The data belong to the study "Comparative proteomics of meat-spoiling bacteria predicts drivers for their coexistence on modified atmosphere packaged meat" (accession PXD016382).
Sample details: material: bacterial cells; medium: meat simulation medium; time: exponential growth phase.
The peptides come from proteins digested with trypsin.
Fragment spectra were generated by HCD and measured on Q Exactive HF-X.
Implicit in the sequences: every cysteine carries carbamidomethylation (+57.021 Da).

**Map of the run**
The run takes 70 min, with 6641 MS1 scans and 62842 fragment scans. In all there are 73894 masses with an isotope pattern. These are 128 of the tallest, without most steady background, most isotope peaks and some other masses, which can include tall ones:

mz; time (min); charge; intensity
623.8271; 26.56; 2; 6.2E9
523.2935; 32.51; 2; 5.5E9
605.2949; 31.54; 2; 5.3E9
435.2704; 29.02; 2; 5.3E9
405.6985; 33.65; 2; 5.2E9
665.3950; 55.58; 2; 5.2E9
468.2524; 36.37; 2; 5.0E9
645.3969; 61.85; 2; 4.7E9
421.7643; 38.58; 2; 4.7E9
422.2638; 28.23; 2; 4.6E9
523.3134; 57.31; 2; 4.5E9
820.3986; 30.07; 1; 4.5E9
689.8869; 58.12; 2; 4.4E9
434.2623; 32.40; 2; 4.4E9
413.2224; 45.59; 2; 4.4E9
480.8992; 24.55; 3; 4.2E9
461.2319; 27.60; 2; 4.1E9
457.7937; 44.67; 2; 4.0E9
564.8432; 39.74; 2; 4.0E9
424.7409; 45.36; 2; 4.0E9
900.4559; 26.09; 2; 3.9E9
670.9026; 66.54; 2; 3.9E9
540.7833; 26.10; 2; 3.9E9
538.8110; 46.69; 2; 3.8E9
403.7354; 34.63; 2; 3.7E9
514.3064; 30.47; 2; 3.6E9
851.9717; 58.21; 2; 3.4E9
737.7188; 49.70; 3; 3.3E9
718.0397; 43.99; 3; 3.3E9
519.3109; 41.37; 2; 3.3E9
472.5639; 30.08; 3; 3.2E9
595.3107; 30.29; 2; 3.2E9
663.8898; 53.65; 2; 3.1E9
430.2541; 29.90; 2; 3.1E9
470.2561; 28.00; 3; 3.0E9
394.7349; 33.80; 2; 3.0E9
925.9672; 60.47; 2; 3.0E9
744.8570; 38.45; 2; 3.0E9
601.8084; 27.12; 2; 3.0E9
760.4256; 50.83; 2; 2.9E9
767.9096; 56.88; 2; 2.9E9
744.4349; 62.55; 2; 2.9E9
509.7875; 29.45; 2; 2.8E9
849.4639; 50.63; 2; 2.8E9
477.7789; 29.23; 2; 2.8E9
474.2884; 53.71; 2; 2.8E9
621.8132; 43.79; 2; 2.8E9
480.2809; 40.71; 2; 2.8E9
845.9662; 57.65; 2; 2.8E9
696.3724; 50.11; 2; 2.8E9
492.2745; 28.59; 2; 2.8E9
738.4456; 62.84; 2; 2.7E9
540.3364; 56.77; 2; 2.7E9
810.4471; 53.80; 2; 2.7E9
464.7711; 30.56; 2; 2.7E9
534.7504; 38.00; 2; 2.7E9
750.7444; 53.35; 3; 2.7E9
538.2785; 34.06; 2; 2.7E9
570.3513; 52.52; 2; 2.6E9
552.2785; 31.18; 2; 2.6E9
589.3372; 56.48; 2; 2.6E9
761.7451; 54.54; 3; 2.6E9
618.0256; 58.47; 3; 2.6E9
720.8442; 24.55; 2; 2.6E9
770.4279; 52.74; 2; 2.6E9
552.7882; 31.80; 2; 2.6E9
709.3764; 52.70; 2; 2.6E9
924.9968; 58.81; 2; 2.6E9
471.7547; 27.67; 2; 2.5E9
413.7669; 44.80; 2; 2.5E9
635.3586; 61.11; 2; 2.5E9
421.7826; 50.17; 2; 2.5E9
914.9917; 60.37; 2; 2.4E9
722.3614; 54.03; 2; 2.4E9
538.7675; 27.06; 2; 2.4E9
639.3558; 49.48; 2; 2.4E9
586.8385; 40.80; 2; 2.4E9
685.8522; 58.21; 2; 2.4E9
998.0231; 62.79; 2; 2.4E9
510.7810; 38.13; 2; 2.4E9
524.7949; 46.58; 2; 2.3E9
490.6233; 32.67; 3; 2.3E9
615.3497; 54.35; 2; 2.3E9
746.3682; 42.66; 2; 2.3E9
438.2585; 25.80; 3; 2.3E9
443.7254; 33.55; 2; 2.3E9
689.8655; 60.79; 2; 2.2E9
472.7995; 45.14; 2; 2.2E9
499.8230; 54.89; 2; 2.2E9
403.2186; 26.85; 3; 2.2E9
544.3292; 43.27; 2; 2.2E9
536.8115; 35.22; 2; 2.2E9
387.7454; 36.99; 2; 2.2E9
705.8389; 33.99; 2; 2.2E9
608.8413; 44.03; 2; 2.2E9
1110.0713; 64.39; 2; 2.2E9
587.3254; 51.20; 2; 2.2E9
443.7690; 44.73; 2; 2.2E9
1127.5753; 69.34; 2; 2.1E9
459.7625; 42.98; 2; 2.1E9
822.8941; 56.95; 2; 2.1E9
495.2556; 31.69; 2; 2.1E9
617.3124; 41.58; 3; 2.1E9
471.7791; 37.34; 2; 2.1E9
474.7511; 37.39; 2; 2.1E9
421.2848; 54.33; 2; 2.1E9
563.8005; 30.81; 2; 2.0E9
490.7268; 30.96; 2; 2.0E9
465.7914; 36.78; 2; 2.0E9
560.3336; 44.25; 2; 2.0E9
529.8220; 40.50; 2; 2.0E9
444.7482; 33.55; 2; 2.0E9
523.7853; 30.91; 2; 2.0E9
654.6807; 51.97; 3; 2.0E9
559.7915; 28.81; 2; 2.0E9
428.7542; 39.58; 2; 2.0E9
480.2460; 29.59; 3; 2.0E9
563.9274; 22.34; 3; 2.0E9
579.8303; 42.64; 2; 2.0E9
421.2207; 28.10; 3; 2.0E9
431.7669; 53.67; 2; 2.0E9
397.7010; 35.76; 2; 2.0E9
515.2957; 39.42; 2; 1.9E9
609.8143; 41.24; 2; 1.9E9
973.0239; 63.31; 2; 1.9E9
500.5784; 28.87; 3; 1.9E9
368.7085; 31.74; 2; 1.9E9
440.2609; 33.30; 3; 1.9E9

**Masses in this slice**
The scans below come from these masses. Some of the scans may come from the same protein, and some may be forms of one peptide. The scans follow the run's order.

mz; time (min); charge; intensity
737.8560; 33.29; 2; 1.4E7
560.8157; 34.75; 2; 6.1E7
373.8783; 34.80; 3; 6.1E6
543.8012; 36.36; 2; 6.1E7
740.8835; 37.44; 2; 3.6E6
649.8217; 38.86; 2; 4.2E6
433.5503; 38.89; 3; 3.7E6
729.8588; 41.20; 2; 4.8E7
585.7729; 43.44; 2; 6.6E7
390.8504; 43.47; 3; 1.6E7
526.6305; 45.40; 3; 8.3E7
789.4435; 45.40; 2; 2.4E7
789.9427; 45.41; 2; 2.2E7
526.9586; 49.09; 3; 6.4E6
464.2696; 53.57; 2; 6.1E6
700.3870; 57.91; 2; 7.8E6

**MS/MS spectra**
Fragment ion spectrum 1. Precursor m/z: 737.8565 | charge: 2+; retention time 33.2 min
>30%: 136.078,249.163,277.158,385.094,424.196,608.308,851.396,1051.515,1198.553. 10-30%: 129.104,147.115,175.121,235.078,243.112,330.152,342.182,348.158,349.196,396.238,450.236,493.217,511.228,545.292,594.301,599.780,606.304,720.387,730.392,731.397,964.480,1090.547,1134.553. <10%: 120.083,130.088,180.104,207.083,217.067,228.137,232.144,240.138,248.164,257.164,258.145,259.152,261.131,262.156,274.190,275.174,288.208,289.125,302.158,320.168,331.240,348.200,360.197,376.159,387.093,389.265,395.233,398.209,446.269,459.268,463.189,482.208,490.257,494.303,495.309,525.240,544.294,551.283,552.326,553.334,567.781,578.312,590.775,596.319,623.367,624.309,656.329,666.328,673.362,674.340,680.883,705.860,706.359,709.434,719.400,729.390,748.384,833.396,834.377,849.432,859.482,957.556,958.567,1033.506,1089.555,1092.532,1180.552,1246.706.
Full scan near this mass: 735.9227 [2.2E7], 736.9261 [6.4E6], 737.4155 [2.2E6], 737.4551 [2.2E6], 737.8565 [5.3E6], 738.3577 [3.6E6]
Annotation:
  175.121 y1 +R
  262.156 y2 +S
  450.236 y4 +TS
  551.283 y5 +T
  608.308 y6 +G
  851.396 y8 +DQ
  964.480 y9 +I
  1051.515 y10 +S
  1198.553 y11 +M(ox)
  599.780 y11^2
  656.329 y12^2 +I
  277.158 b2 +YI
  424.196 b3 +M(ox)
  511.228 b4 +S
  624.309 b5 +I
  834.377 y8-17
  1033.506 y10-18
  1134.553 y11-64
  1180.552 y11-18
  567.781 y11-64^2
  590.775 y11-18^2
  360.197 b3-64
  493.217 b4-18
  606.304 b5-18
  249.163 a2
  596.319 a5
  705.860 parent-64^2
  207.083 internal-M(ox)S-28
  217.067 internal-M(ox)S-18
  235.078 internal-M(ox)S
  261.131 internal-IM(ox)
  463.189 internal-M(ox)SID
  136.078 imm Y
  706.359 parent-64^2 13C
Top hit: YIM(ox)SIDQGTTSSR [0.99]

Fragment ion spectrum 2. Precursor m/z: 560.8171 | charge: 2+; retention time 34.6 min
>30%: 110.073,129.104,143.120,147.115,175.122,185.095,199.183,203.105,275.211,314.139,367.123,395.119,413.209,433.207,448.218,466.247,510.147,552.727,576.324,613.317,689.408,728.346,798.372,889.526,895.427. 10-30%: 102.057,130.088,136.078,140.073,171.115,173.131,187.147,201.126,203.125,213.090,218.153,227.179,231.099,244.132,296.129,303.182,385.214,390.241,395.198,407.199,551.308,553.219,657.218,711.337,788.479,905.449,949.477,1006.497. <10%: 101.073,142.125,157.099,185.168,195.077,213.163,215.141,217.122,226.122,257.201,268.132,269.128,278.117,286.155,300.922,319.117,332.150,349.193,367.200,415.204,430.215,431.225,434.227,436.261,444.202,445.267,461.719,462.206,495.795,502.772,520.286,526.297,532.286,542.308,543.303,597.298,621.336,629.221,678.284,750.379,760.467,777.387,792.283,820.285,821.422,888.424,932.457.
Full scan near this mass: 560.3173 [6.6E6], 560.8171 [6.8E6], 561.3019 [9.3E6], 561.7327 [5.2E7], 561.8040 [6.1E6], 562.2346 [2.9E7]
Annotation:
  147.115 y1 +K
  275.211 y2 +K
  390.241 y3 +D
  576.324 y4 +W
  689.408 y5 +I
  788.479 y6 +V
  889.526 y7 +T
  445.267 y7^2
  495.795 y8^2 +T
  231.099 b2 +ET
  332.150 b3 +T
  129.104 y1-18
  130.088 y1-17
  257.201 y2-18
  436.261 y7-18^2
  213.090 b2-18
  314.139 b3-18
  413.209 b4-18
  526.297 b5-18
  102.057 a1
  203.105 a2
  551.308 parent-18^2
  415.204 internal-IWD
  430.215 internal-WDK
  543.303 internal-IWDK
Top hit: ETTVIWDKK at M+1 [0.99]

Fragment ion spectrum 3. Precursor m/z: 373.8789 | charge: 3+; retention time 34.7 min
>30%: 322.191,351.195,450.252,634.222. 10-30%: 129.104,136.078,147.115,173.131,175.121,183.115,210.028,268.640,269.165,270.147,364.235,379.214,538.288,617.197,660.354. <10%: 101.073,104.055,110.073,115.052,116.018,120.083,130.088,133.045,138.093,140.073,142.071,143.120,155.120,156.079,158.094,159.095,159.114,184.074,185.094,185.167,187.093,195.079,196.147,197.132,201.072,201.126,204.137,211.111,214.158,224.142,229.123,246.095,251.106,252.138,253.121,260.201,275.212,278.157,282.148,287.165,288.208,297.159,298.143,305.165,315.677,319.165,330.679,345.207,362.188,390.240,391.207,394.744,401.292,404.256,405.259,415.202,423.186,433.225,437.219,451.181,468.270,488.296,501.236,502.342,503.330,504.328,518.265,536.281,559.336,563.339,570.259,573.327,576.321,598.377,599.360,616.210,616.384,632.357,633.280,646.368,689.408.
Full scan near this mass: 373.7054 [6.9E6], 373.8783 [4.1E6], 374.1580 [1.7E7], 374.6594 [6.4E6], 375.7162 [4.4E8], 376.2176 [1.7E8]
Annotation:
  147.115 y1 +K
  275.212 y2 +K
  390.240 y3 +D
  576.321 y4 +W
  689.408 y5 +I
  345.207 y5^2
  394.744 y6^2 +V
  129.104 y1-18
  130.088 y1-17
  159.095 imm W
Top hit: ETTVIWDKK [0.90]

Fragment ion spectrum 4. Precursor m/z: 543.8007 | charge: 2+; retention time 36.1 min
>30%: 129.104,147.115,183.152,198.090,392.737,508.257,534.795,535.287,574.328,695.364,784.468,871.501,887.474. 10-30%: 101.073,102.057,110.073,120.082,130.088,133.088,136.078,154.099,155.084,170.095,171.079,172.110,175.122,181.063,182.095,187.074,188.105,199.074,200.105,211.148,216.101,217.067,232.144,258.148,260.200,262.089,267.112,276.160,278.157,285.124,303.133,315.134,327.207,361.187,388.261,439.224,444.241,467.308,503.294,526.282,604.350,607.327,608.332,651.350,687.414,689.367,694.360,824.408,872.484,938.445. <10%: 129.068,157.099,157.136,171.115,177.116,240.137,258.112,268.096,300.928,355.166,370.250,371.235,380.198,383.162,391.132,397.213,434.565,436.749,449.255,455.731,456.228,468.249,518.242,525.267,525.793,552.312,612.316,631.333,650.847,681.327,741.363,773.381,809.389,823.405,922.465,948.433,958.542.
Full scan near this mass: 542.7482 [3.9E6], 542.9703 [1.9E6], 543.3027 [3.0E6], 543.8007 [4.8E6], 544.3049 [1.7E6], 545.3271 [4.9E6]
Annotation:
  147.115 y1 +K
  260.200 y2 +L
  388.261 y3 +Q
  503.294 y4 +D
  574.328 y5 +A
  687.414 y6 +I
  784.468 y7 +P
  392.737 y7^2
  871.501 y8 +S
  958.542 y9 +S
  216.101 b2 +QS
  303.133 b3 +S
  129.104 y1-18
  130.088 y1-17
  370.250 y3-18
  371.235 y3-17
  198.090 b2-18
  199.074 b2-17
  285.124 b3-18
  383.162 b4-17
  681.327 b7-18
  809.389 b8-18
  101.073 a1
  188.105 a2
  534.795 parent-18^2
  535.287 parent-17^2
  315.134 internal-ADQ
  397.213 internal-PIAD
Top hit: QSSPIADQLK [0.99]
Probable second peptide in the scan: M(ox)NESVFEGR, 2+, precursor 542.75. Ions: y1 175.122, y2 232.144, b2 262.089, y3 361.187, b3 391.132, y4 508.257, y5 607.327, y6 694.360, y7 823.405

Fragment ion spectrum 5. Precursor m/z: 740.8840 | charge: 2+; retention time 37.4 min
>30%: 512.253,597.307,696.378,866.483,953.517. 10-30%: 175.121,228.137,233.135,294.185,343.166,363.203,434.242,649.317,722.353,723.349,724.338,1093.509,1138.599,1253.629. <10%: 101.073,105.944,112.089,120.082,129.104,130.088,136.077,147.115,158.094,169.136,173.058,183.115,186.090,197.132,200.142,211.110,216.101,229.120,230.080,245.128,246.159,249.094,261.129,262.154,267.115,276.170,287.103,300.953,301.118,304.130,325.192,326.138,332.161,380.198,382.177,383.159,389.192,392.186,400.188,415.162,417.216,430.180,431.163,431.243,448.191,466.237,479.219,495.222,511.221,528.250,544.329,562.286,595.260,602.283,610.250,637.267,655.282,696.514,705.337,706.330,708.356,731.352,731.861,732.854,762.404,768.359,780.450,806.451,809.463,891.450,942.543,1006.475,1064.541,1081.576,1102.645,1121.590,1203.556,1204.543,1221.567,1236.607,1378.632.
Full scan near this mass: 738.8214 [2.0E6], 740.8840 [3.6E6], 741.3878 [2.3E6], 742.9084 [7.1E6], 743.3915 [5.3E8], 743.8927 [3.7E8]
Annotation:
  175.121 y1 +R
  276.170 y2 +T
  363.203 y3 +S
  434.242 y4 +A
  597.307 y5 +Y
  696.378 y6 +V
  809.463 y7 +I
  866.483 y8 +G
  953.517 y9 +S
  1081.576 y10 +Q
  1138.599 y11 +G
  1253.629 y12 +D
  228.137 b2 +LN
  343.166 b3 +D
  400.188 b4 +G
  528.250 b5 +Q
  158.094 y1-17
  417.216 y4-17
  1236.607 y12-17
  211.110 b2-17
  326.138 b3-17
  382.177 b4-18
  383.159 b4-17
  511.221 b5-17
  655.282 b7-17
  768.359 b8-17
  200.142 a2
  173.058 internal-DG
  186.090 internal-GQ
  216.101 internal-QS
  230.080 internal-ND
  287.103 internal-NDG
  301.118 internal-DGQ
  415.162 internal-NDGQ
  101.073 imm Q
  112.089 imm R-17
  136.077 imm Y
Top hit: LNDGQSGIVYASTR [0.99]

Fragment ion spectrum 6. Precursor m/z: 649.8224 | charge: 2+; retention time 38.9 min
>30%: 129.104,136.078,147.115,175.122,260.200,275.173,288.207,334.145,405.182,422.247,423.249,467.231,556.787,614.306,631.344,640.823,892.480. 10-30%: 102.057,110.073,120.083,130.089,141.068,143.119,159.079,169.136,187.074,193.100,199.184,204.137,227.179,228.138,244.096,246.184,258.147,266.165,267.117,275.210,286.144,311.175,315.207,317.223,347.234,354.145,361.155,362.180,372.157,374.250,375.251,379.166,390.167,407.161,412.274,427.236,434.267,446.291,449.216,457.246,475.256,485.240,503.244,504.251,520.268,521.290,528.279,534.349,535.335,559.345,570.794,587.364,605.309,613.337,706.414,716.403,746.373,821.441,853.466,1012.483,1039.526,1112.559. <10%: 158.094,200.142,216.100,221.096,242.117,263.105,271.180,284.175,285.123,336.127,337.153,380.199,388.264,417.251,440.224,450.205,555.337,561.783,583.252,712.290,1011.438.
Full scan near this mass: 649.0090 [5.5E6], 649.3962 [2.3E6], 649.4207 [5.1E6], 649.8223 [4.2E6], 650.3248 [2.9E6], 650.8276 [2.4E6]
Annotation:
  147.115 y1 +K
  275.210 y2 +K
  412.274 y3 +H
  559.345 y4 +F
  706.414 y5 +F
  821.441 y6 +D
  892.480 y7 +A
  528.279 y8^2 +Y
  1112.559 y9 +G
  556.787 y9^2
  614.306 y10^2 +D
  187.074 b2 +AD
  244.096 b3 +G
  407.161 b4 +Y
  129.104 y1-18
  130.089 y1-17
  159.079 a2
  216.100 a3
  379.166 a4
  334.145 internal-ADF
  110.073 imm H
  120.083 imm F
  136.078 imm Y
Top hit: ADGYADFFHKK [0.99]

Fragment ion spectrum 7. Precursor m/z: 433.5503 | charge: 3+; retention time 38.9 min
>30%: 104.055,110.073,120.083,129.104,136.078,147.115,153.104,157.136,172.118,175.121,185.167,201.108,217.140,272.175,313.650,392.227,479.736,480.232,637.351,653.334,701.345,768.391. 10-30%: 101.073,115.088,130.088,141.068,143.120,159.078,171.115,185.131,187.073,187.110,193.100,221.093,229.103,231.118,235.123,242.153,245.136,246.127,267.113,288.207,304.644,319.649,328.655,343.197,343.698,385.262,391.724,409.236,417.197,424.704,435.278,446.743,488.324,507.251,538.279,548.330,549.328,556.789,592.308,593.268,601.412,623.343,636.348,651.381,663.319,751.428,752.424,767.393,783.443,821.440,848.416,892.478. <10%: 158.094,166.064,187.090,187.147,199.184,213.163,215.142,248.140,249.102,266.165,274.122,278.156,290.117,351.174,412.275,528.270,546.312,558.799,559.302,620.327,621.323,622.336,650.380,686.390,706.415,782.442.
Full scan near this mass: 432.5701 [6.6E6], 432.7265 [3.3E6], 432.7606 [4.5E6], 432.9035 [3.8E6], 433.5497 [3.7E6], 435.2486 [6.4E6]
The same neutral mass as scan 6, at another charge and at about the same time. Shared peaks include scan 6's b2, y1, y3, y5, y6, y7, y8^2 and y9^2.
Annotation:
  147.115 y1 +K
  412.275 y3 +HK
  706.415 y5 +FF
  821.440 y6 +D
  892.478 y7 +A
  446.743 y7^2
  528.270 y8^2 +Y
  556.789 y9^2 +G
  187.073 b2 +AD
  129.104 y1-18
  130.088 y1-17
  159.078 a2
  110.073 imm H
  120.083 imm F
  136.078 imm Y
Top hit: ADGYADFFHKK [0.99]

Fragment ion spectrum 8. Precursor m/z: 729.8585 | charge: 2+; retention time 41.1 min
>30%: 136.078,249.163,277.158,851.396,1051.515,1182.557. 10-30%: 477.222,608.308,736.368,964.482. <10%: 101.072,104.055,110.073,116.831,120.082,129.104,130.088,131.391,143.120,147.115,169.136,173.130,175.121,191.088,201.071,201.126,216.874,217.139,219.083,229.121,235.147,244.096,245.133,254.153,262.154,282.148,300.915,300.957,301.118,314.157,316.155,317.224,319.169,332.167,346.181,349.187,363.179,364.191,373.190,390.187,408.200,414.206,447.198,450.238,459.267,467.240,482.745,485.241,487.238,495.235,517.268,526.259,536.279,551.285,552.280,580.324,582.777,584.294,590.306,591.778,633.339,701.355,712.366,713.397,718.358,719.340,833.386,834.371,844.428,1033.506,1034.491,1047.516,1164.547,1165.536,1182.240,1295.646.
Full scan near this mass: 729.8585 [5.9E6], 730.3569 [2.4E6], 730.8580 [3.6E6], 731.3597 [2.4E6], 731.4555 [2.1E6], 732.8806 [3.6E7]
Relative to scan 1, this peptide measures about 16.00 Da lighter. Recurring here: that scan's b2, y1, y2, y4, y5, y9 and y10. Moved by the same mass, divided by the ion's charge: scan 1's b3 to 408.200, b4 to 495.235, y11 to 1182.557, y11^2 to 591.778.
Annotation:
  175.121 y1 +R
  262.154 y2 +S
  349.187 y3 +S
  450.238 y4 +T
  551.285 y5 +T
  736.368 y7 +QG
  964.482 y9 +ID
  482.745 y9^2
  1051.515 y10 +S
  526.259 y10^2
  1182.557 y11 +M
  591.778 y11^2
  1295.646 y12 +I
  277.158 b2 +YI
  408.200 b3 +M
  495.235 b4 +S
  718.358 y7-18
  719.340 y7-17
  1033.506 y10-18
  1034.491 y10-17
  1164.547 y11-18
  1165.536 y11-17
  582.777 y11-18^2
  390.187 b3-18
  477.222 b4-18
  590.306 b5-18
  249.163 a2
  467.240 a4
  173.130 internal-SI-28
  191.088 internal-MS-28
  201.071 internal-MS-18
  201.126 internal-SI
  217.139 internal-IM-28
  219.083 internal-MS
  229.121 internal-ID
  244.096 internal-DQ
  245.133 internal-IM
  301.118 internal-DQG
  314.157 internal-IMS-18
  316.155 internal-SID
  332.167 internal-IMS
  414.206 internal-IDQG
  447.198 internal-MSID
  101.072 imm Q
  104.055 imm M
  136.078 imm Y
Top hit: YIMSIDQGTTSSR [0.99]

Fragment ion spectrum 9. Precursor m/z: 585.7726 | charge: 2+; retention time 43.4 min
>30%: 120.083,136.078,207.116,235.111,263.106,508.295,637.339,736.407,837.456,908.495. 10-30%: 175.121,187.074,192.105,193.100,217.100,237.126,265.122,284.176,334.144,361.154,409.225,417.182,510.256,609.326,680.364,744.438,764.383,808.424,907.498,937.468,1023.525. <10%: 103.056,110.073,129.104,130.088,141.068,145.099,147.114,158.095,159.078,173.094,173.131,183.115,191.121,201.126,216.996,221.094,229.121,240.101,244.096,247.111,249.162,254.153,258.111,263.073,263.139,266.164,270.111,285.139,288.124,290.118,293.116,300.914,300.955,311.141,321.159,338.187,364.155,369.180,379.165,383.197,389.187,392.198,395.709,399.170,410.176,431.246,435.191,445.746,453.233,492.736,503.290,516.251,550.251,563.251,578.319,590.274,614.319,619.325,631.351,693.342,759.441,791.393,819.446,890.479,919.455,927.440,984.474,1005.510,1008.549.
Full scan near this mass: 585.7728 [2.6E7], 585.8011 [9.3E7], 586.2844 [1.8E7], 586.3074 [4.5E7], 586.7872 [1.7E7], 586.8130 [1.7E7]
Against scan 7, this peptide measures about 128.10 Da lighter. Shared peaks include that scan's b2 and y1. Moved by the same mass, divided by the ion's charge: that scan's y3 to 284.176 (y2 here), y5 to 578.319 (y4 here), y6 to 693.342 (y5 here), y7 to 764.383 (y6 here), y9^2 to 492.736 (y8^2 here).
Annotation:
  147.114 y1 +K
  284.176 y2 +H
  431.246 y3 +F
  578.319 y4 +F
  693.342 y5 +D
  764.383 y6 +A
  927.440 y7 +Y
  984.474 y8 +G
  492.736 y8^2
  550.251 y9^2 +D
  187.074 b2 +AD
  244.096 b3 +G
  129.104 y1-18
  130.088 y1-17
  266.164 y2-18
  159.078 a2
  410.176 internal-DFF
  110.073 imm H
  120.083 imm F
  136.078 imm Y
Top hit: ADGYADFFHK [0.99]
Probable second peptide in the scan: FDATVEVAYR, 2+, precursor 585.80. Ions: y1 175.121, b2 263.106, b3 334.144, y2 338.187, y3 409.225, b4 435.191, y4 508.295, y5 637.339, y6 736.407, y7 837.456, y8 908.495, y9 1023.525

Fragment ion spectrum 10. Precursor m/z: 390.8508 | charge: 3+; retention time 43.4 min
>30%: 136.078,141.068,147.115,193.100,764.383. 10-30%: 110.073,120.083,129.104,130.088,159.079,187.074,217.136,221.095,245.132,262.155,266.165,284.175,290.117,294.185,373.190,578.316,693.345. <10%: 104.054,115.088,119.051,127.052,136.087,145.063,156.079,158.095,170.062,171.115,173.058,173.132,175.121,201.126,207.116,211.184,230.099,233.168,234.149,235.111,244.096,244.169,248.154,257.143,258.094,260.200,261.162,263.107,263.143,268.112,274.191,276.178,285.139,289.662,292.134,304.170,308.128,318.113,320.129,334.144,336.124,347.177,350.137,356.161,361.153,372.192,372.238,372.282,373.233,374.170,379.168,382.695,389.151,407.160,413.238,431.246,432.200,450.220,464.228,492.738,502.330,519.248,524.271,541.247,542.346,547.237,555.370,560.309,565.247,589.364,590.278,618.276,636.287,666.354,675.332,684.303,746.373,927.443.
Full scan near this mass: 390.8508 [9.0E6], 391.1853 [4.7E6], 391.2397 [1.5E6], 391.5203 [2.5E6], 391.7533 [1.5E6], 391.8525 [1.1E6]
The same neutral mass as scan 9, at another charge and at about the same time. Recurring here: scan 9's y1, y2, y3, y4, y5, y6, y7 and y8^2.
Annotation:
  147.115 y1 +K
  284.175 y2 +H
  431.246 y3 +F
  578.316 y4 +F
  289.662 y4^2
  693.345 y5 +D
  347.177 y5^2
  764.383 y6 +A
  382.695 y6^2
  927.443 y7 +Y
  464.228 y7^2
  492.738 y8^2 +G
  187.074 b2 +AD
  244.096 b3 +G
  407.160 b4 +Y
  129.104 y1-18
  130.088 y1-17
  266.165 y2-18
  413.238 y3-18
  560.309 y4-18
  675.332 y5-18
  746.373 y6-18
  541.247 y9-18^2
  389.151 b4-18
  159.079 a2
  379.168 a4
  145.063 internal-DG-28
  173.058 internal-DG
  193.100 internal-GY-28
  207.116 internal-YA-28
  221.095 internal-GY
  235.111 internal-YA
  257.143 internal-FH-28
  263.107 internal-DF
  285.139 internal-FH
  292.134 internal-GYA
  334.144 internal-ADF
  336.124 internal-DGY
  350.137 internal-YAD
  547.237 internal-DFFH
  110.073 imm H
  120.083 imm F
  136.078 imm Y
Top hit: ADGYADFFHK [0.99]

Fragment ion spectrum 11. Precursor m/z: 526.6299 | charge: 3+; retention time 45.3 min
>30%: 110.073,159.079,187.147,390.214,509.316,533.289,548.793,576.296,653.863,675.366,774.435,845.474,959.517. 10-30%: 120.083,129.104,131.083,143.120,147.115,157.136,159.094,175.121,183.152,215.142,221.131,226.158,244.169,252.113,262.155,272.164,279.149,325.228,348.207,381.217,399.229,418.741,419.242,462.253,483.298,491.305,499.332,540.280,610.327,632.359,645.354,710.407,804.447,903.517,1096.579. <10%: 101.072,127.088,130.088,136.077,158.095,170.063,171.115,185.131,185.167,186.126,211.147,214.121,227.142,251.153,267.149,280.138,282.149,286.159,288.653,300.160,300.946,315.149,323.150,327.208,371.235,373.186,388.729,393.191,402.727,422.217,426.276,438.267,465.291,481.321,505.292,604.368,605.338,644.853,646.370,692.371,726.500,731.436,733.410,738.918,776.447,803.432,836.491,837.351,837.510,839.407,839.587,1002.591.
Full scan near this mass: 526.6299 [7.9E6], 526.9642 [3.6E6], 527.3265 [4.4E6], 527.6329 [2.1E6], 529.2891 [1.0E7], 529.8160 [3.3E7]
Annotation:
  175.121 y1 +R
  262.155 y2 +S
  390.214 y3 +Q
  576.296 y4 +W
  288.653 y4^2
  675.366 y5 +V
  774.435 y6 +V
  845.474 y7 +A
  959.517 y8 +N
  1096.579 y9 +H
  548.793 y9^2
  605.338 y10^2 +I
  653.863 y11^2 +P
  710.407 y12^2 +L
  738.918 y13^2 +G
  159.079 b2 +TG
  272.164 b3 +L
  733.410 b7
  804.447 b8 +A
  402.727 b8^2
  903.517 b9 +V
  1002.591 b10 +V
  158.095 y1-17
  373.186 y3-17
  280.138 y4-17^2
  540.280 y9-17^2
  644.853 y11-18^2
  645.354 y11-17^2
  131.083 a2
  244.169 a3
  776.447 a8
  143.120 internal-GL-28
  171.115 internal-GL
  183.152 internal-LP-28
  211.147 internal-LP
  251.153 internal-IH
  252.113 internal-HN
  286.159 internal-VW
  315.149 internal-WQ
  323.150 internal-HNA
  348.207 internal-PIH
  422.217 internal-HNAV
  462.253 internal-PIHN
  533.289 internal-PIHNA
  632.359 internal-PIHNAV
  101.072 imm Q
  110.073 imm H
  159.094 imm W
Top hit: TGLPIHNAVVWQSR [0.99]

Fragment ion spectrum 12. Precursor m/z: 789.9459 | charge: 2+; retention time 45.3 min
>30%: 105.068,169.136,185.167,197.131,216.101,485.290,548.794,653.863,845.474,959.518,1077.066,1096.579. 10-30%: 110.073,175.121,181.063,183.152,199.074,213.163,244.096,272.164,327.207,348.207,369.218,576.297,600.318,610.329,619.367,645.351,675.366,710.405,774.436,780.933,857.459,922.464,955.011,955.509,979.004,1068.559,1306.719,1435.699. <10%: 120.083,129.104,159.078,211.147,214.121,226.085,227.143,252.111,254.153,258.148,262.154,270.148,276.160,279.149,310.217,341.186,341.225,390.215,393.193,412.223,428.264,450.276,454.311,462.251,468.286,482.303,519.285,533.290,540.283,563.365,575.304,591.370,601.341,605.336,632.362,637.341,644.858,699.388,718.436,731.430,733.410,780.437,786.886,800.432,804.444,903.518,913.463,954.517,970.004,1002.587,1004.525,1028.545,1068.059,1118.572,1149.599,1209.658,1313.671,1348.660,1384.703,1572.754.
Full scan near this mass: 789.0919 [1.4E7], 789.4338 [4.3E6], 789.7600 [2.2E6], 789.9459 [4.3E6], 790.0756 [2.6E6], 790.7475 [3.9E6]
Annotation:
  175.121 y1 +R
  262.154 y2 +S
  390.215 y3 +Q
  576.297 y4 +W
  675.366 y5 +V
  774.436 y6 +V
  845.474 y7 +A
  959.518 y8 +N
  1096.579 y9 +H
  548.794 y9^2
  1209.658 y10 +I
  605.336 y10^2
  1306.719 y11 +P
  653.863 y11^2
  710.405 y12^2 +L
  159.078 b2 +TG
  272.164 b3 +L
  369.218 b4 +P
  482.303 b5 +I
  619.367 b6 +H
  733.410 b7 +N
  804.444 b8 +A
  903.518 b9 +V
  1002.587 b10 +V
  540.283 y9-17^2
  644.858 y11-18^2
  645.351 y11-17^2
  254.153 b3-18
  341.225 a4
  454.311 a5
  591.370 a6
  780.437 parent-18^2
  780.933 parent-17^2
  183.152 internal-LP-28
  211.147 internal-LP
  216.101 internal-QS
  252.111 internal-HN
  348.207 internal-PIH
  462.251 internal-PIHN
  533.290 internal-PIHNA
  632.362 internal-PIHNAV
  110.073 imm H
Top hit: TGLPIHNAVVWQSR at M+1 [0.99]

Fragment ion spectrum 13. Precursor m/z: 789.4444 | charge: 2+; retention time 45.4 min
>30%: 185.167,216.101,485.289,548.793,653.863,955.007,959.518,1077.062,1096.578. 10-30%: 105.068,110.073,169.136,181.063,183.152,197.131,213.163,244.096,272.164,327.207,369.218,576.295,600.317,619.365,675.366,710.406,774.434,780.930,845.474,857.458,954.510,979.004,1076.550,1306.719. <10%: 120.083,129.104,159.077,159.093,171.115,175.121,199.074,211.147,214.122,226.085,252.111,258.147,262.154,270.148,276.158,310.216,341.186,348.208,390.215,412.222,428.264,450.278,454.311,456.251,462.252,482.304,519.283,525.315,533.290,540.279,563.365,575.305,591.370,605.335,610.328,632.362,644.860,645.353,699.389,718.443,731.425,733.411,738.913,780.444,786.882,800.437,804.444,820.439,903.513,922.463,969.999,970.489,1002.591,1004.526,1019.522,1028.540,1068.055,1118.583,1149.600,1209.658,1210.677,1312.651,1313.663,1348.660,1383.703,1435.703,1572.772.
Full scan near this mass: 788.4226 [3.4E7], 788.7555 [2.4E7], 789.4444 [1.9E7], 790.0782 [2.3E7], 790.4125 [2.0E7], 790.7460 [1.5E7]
Same neutral mass as scan 11, in a different charge state and at about the same time. Shared peaks include that scan's y7, y8, y9, y9^2, y10^2, y11^2, y12^2 and y13^2.
Annotation:
  175.121 y1 +R
  262.154 y2 +S
  390.215 y3 +Q
  576.295 y4 +W
  675.366 y5 +V
  774.434 y6 +V
  845.474 y7 +A
  959.518 y8 +N
  1096.578 y9 +H
  548.793 y9^2
  1209.658 y10 +I
  605.335 y10^2
  1306.719 y11 +P
  653.863 y11^2
  710.406 y12^2 +L
  738.913 y13^2 +G
  159.077 b2 +TG
  272.164 b3 +L
  369.218 b4 +P
  482.304 b5 +I
  619.365 b6 +H
  733.411 b7 +N
  804.444 b8 +A
  903.513 b9 +V
  1002.591 b10 +V
  540.279 y9-17^2
  644.860 y11-18^2
  645.353 y11-17^2
  454.311 a5
  591.370 a6
  780.930 parent-17^2
  171.115 internal-GL
  183.152 internal-LP-28
  211.147 internal-LP
  216.101 internal-QS
  252.111 internal-HN
  348.208 internal-PIH
  462.252 internal-PIHN
  533.290 internal-PIHNA
  632.362 internal-PIHNAV
  110.073 imm H
  159.093 imm W
Top hit: TGLPIHNAVVWQSR [0.99]

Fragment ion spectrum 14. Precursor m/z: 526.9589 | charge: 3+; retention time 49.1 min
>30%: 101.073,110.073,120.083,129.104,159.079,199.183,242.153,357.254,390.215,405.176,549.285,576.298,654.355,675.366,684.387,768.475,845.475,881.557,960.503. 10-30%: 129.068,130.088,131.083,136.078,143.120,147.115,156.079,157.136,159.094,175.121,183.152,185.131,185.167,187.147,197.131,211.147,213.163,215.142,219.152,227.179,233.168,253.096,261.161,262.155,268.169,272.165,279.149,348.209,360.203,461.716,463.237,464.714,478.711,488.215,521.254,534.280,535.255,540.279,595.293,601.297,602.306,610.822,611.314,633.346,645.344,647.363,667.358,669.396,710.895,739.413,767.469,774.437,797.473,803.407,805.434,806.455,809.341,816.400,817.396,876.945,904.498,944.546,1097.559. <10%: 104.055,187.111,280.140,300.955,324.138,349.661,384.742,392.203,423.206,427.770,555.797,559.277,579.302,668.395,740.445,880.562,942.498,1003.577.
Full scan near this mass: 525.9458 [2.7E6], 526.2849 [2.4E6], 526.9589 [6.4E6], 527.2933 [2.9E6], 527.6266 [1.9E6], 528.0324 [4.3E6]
Relative to scan 13, the neutral mass is about 0.98 Da heavier. The peaks in common include that scan's b3, y1, y2, y3, y4, y5, y6 and y7. Shifted by that mass: that scan's b8 to 805.434, b9 to 904.498, b10 to 1003.577, y8 to 960.503, y9 to 1097.559.
Annotation:
  175.121 y1 +R
  262.155 y2 +S
  390.215 y3 +Q
  576.298 y4 +W
  675.366 y5 +V
  774.437 y6 +V
  845.475 y7 +A
  960.503 y8 +N(deam)
  1097.559 y9 +H
  549.285 y9^2
  654.355 y11^2 +PI
  710.895 y12^2 +L
  739.413 y13^2 +G
  159.079 b2 +TG
  272.165 b3 +L
  805.434 b8
  904.498 b9 +V
  1003.577 b10 +V
  280.140 y4-17^2
  942.498 y8-18
  540.279 y9-18^2
  645.344 y11-18^2
  131.083 a2
  268.169 internal-GLP
  348.209 internal-PIH
  423.206 internal-HN(deam)AV
  463.237 internal-PIHN(deam)
  633.346 internal-PIHN(deam)AV
  101.073 imm Q
  110.073 imm H
  159.094 imm W
Top hit: TGLPIHN(deam)AVVWQSR [0.99]

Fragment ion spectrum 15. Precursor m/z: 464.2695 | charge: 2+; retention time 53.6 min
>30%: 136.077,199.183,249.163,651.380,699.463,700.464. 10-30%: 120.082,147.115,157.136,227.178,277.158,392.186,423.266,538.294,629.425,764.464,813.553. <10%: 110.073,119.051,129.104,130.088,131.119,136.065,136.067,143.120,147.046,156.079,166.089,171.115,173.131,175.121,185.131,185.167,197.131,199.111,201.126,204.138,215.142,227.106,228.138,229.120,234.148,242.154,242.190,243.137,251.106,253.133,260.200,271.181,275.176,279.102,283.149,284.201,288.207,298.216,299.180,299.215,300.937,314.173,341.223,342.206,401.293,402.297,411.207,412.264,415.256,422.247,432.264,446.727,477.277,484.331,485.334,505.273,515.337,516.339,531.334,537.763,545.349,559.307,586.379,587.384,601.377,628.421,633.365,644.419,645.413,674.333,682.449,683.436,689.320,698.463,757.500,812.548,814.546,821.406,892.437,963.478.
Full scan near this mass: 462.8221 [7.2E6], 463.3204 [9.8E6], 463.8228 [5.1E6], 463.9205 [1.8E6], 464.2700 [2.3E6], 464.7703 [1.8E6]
Annotation:
  147.115 y1 +K
  260.200 y2 +L
  423.266 y3 +Y
  538.294 y4 +D
  651.380 y5 +L
  764.464 y6 +L
  277.158 b2 +YL
  505.273 b4 +LD
  129.104 y1-18
  130.088 y1-17
  242.190 y2-18
  633.365 y5-18
  249.163 a2
  477.277 a4
  342.206 internal-LLD
  392.186 internal-LDY
  136.077 imm Y
Top hit: YLLDYLK [0.99]

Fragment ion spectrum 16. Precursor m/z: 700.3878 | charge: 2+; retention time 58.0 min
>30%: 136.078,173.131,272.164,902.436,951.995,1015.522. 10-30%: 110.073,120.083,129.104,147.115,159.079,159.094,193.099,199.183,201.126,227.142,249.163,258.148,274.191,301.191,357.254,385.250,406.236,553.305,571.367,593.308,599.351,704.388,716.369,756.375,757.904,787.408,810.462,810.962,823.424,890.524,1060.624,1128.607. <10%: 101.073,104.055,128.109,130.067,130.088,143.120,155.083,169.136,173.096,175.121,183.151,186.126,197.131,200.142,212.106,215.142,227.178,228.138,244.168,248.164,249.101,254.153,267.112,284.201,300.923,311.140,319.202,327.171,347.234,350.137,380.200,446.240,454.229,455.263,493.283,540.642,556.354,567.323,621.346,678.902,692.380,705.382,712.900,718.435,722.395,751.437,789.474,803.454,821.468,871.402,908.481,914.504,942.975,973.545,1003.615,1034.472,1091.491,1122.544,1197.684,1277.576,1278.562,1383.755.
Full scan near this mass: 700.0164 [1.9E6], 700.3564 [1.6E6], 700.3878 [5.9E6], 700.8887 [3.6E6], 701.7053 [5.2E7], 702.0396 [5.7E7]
Annotation:
  147.115 y1 +K
  248.164 y2 +T
  319.202 y3 +A
  406.236 y4 +S
  553.305 y5 +F
  716.369 y6 +Y
  787.408 y7 +A
  902.436 y8 +D
  1015.522 y9 +I
  1128.607 y10 +I
  621.346 y11^2 +L
  159.079 b2 +TG
  272.164 b3 +L
  385.250 b4 +I
  129.104 y1-18
  130.088 y1-17
  301.191 y3-18
  254.153 b3-18
  244.168 a3
  357.254 a4
  284.201 internal-GLI
  350.137 internal-DAY
  120.083 imm F
  136.078 imm Y
Top hit: TGLIIDAYFSATK [0.99]

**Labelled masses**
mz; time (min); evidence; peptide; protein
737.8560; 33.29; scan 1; YIM(ox)SIDQGTTSSR; glpK
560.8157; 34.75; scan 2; ETTVIWDKK at M+1; glpK
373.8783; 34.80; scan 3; ETTVIWDKK; glpK
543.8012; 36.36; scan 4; QSSPIADQLK; glpK
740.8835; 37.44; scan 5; LNDGQSGIVYASTR; recQ
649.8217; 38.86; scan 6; ADGYADFFHKK; glpK
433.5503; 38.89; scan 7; ADGYADFFHKK; glpK
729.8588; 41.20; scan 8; YIMSIDQGTTSSR; glpK
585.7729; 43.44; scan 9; ADGYADFFHK; glpK
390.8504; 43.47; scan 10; ADGYADFFHK; glpK
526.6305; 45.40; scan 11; TGLPIHNAVVWQSR; glpK
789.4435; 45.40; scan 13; TGLPIHNAVVWQSR; glpK
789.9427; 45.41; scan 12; TGLPIHNAVVWQSR at M+1; glpK
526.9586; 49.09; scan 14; TGLPIHN(deam)AVVWQSR; glpK
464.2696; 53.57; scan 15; YLLDYLK; recQ
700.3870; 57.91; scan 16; TGLIIDAYFSATK; glpK

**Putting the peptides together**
- Scans 1, 2, 3, 4, 6, 7, 8, 9, 10, 11, 12, 13, 14 and 16: 7 peptides of Glycerol kinase (glpK, A0AAW9JWY8). These scans cover residues 6-18 and 85-141 of its 502 residues.
- Scans 5 and 15: 2 peptides of DNA helicase RecQ (recQ, A0AAW9K2P4). These scans cover residues 219-239 of its 589 residues.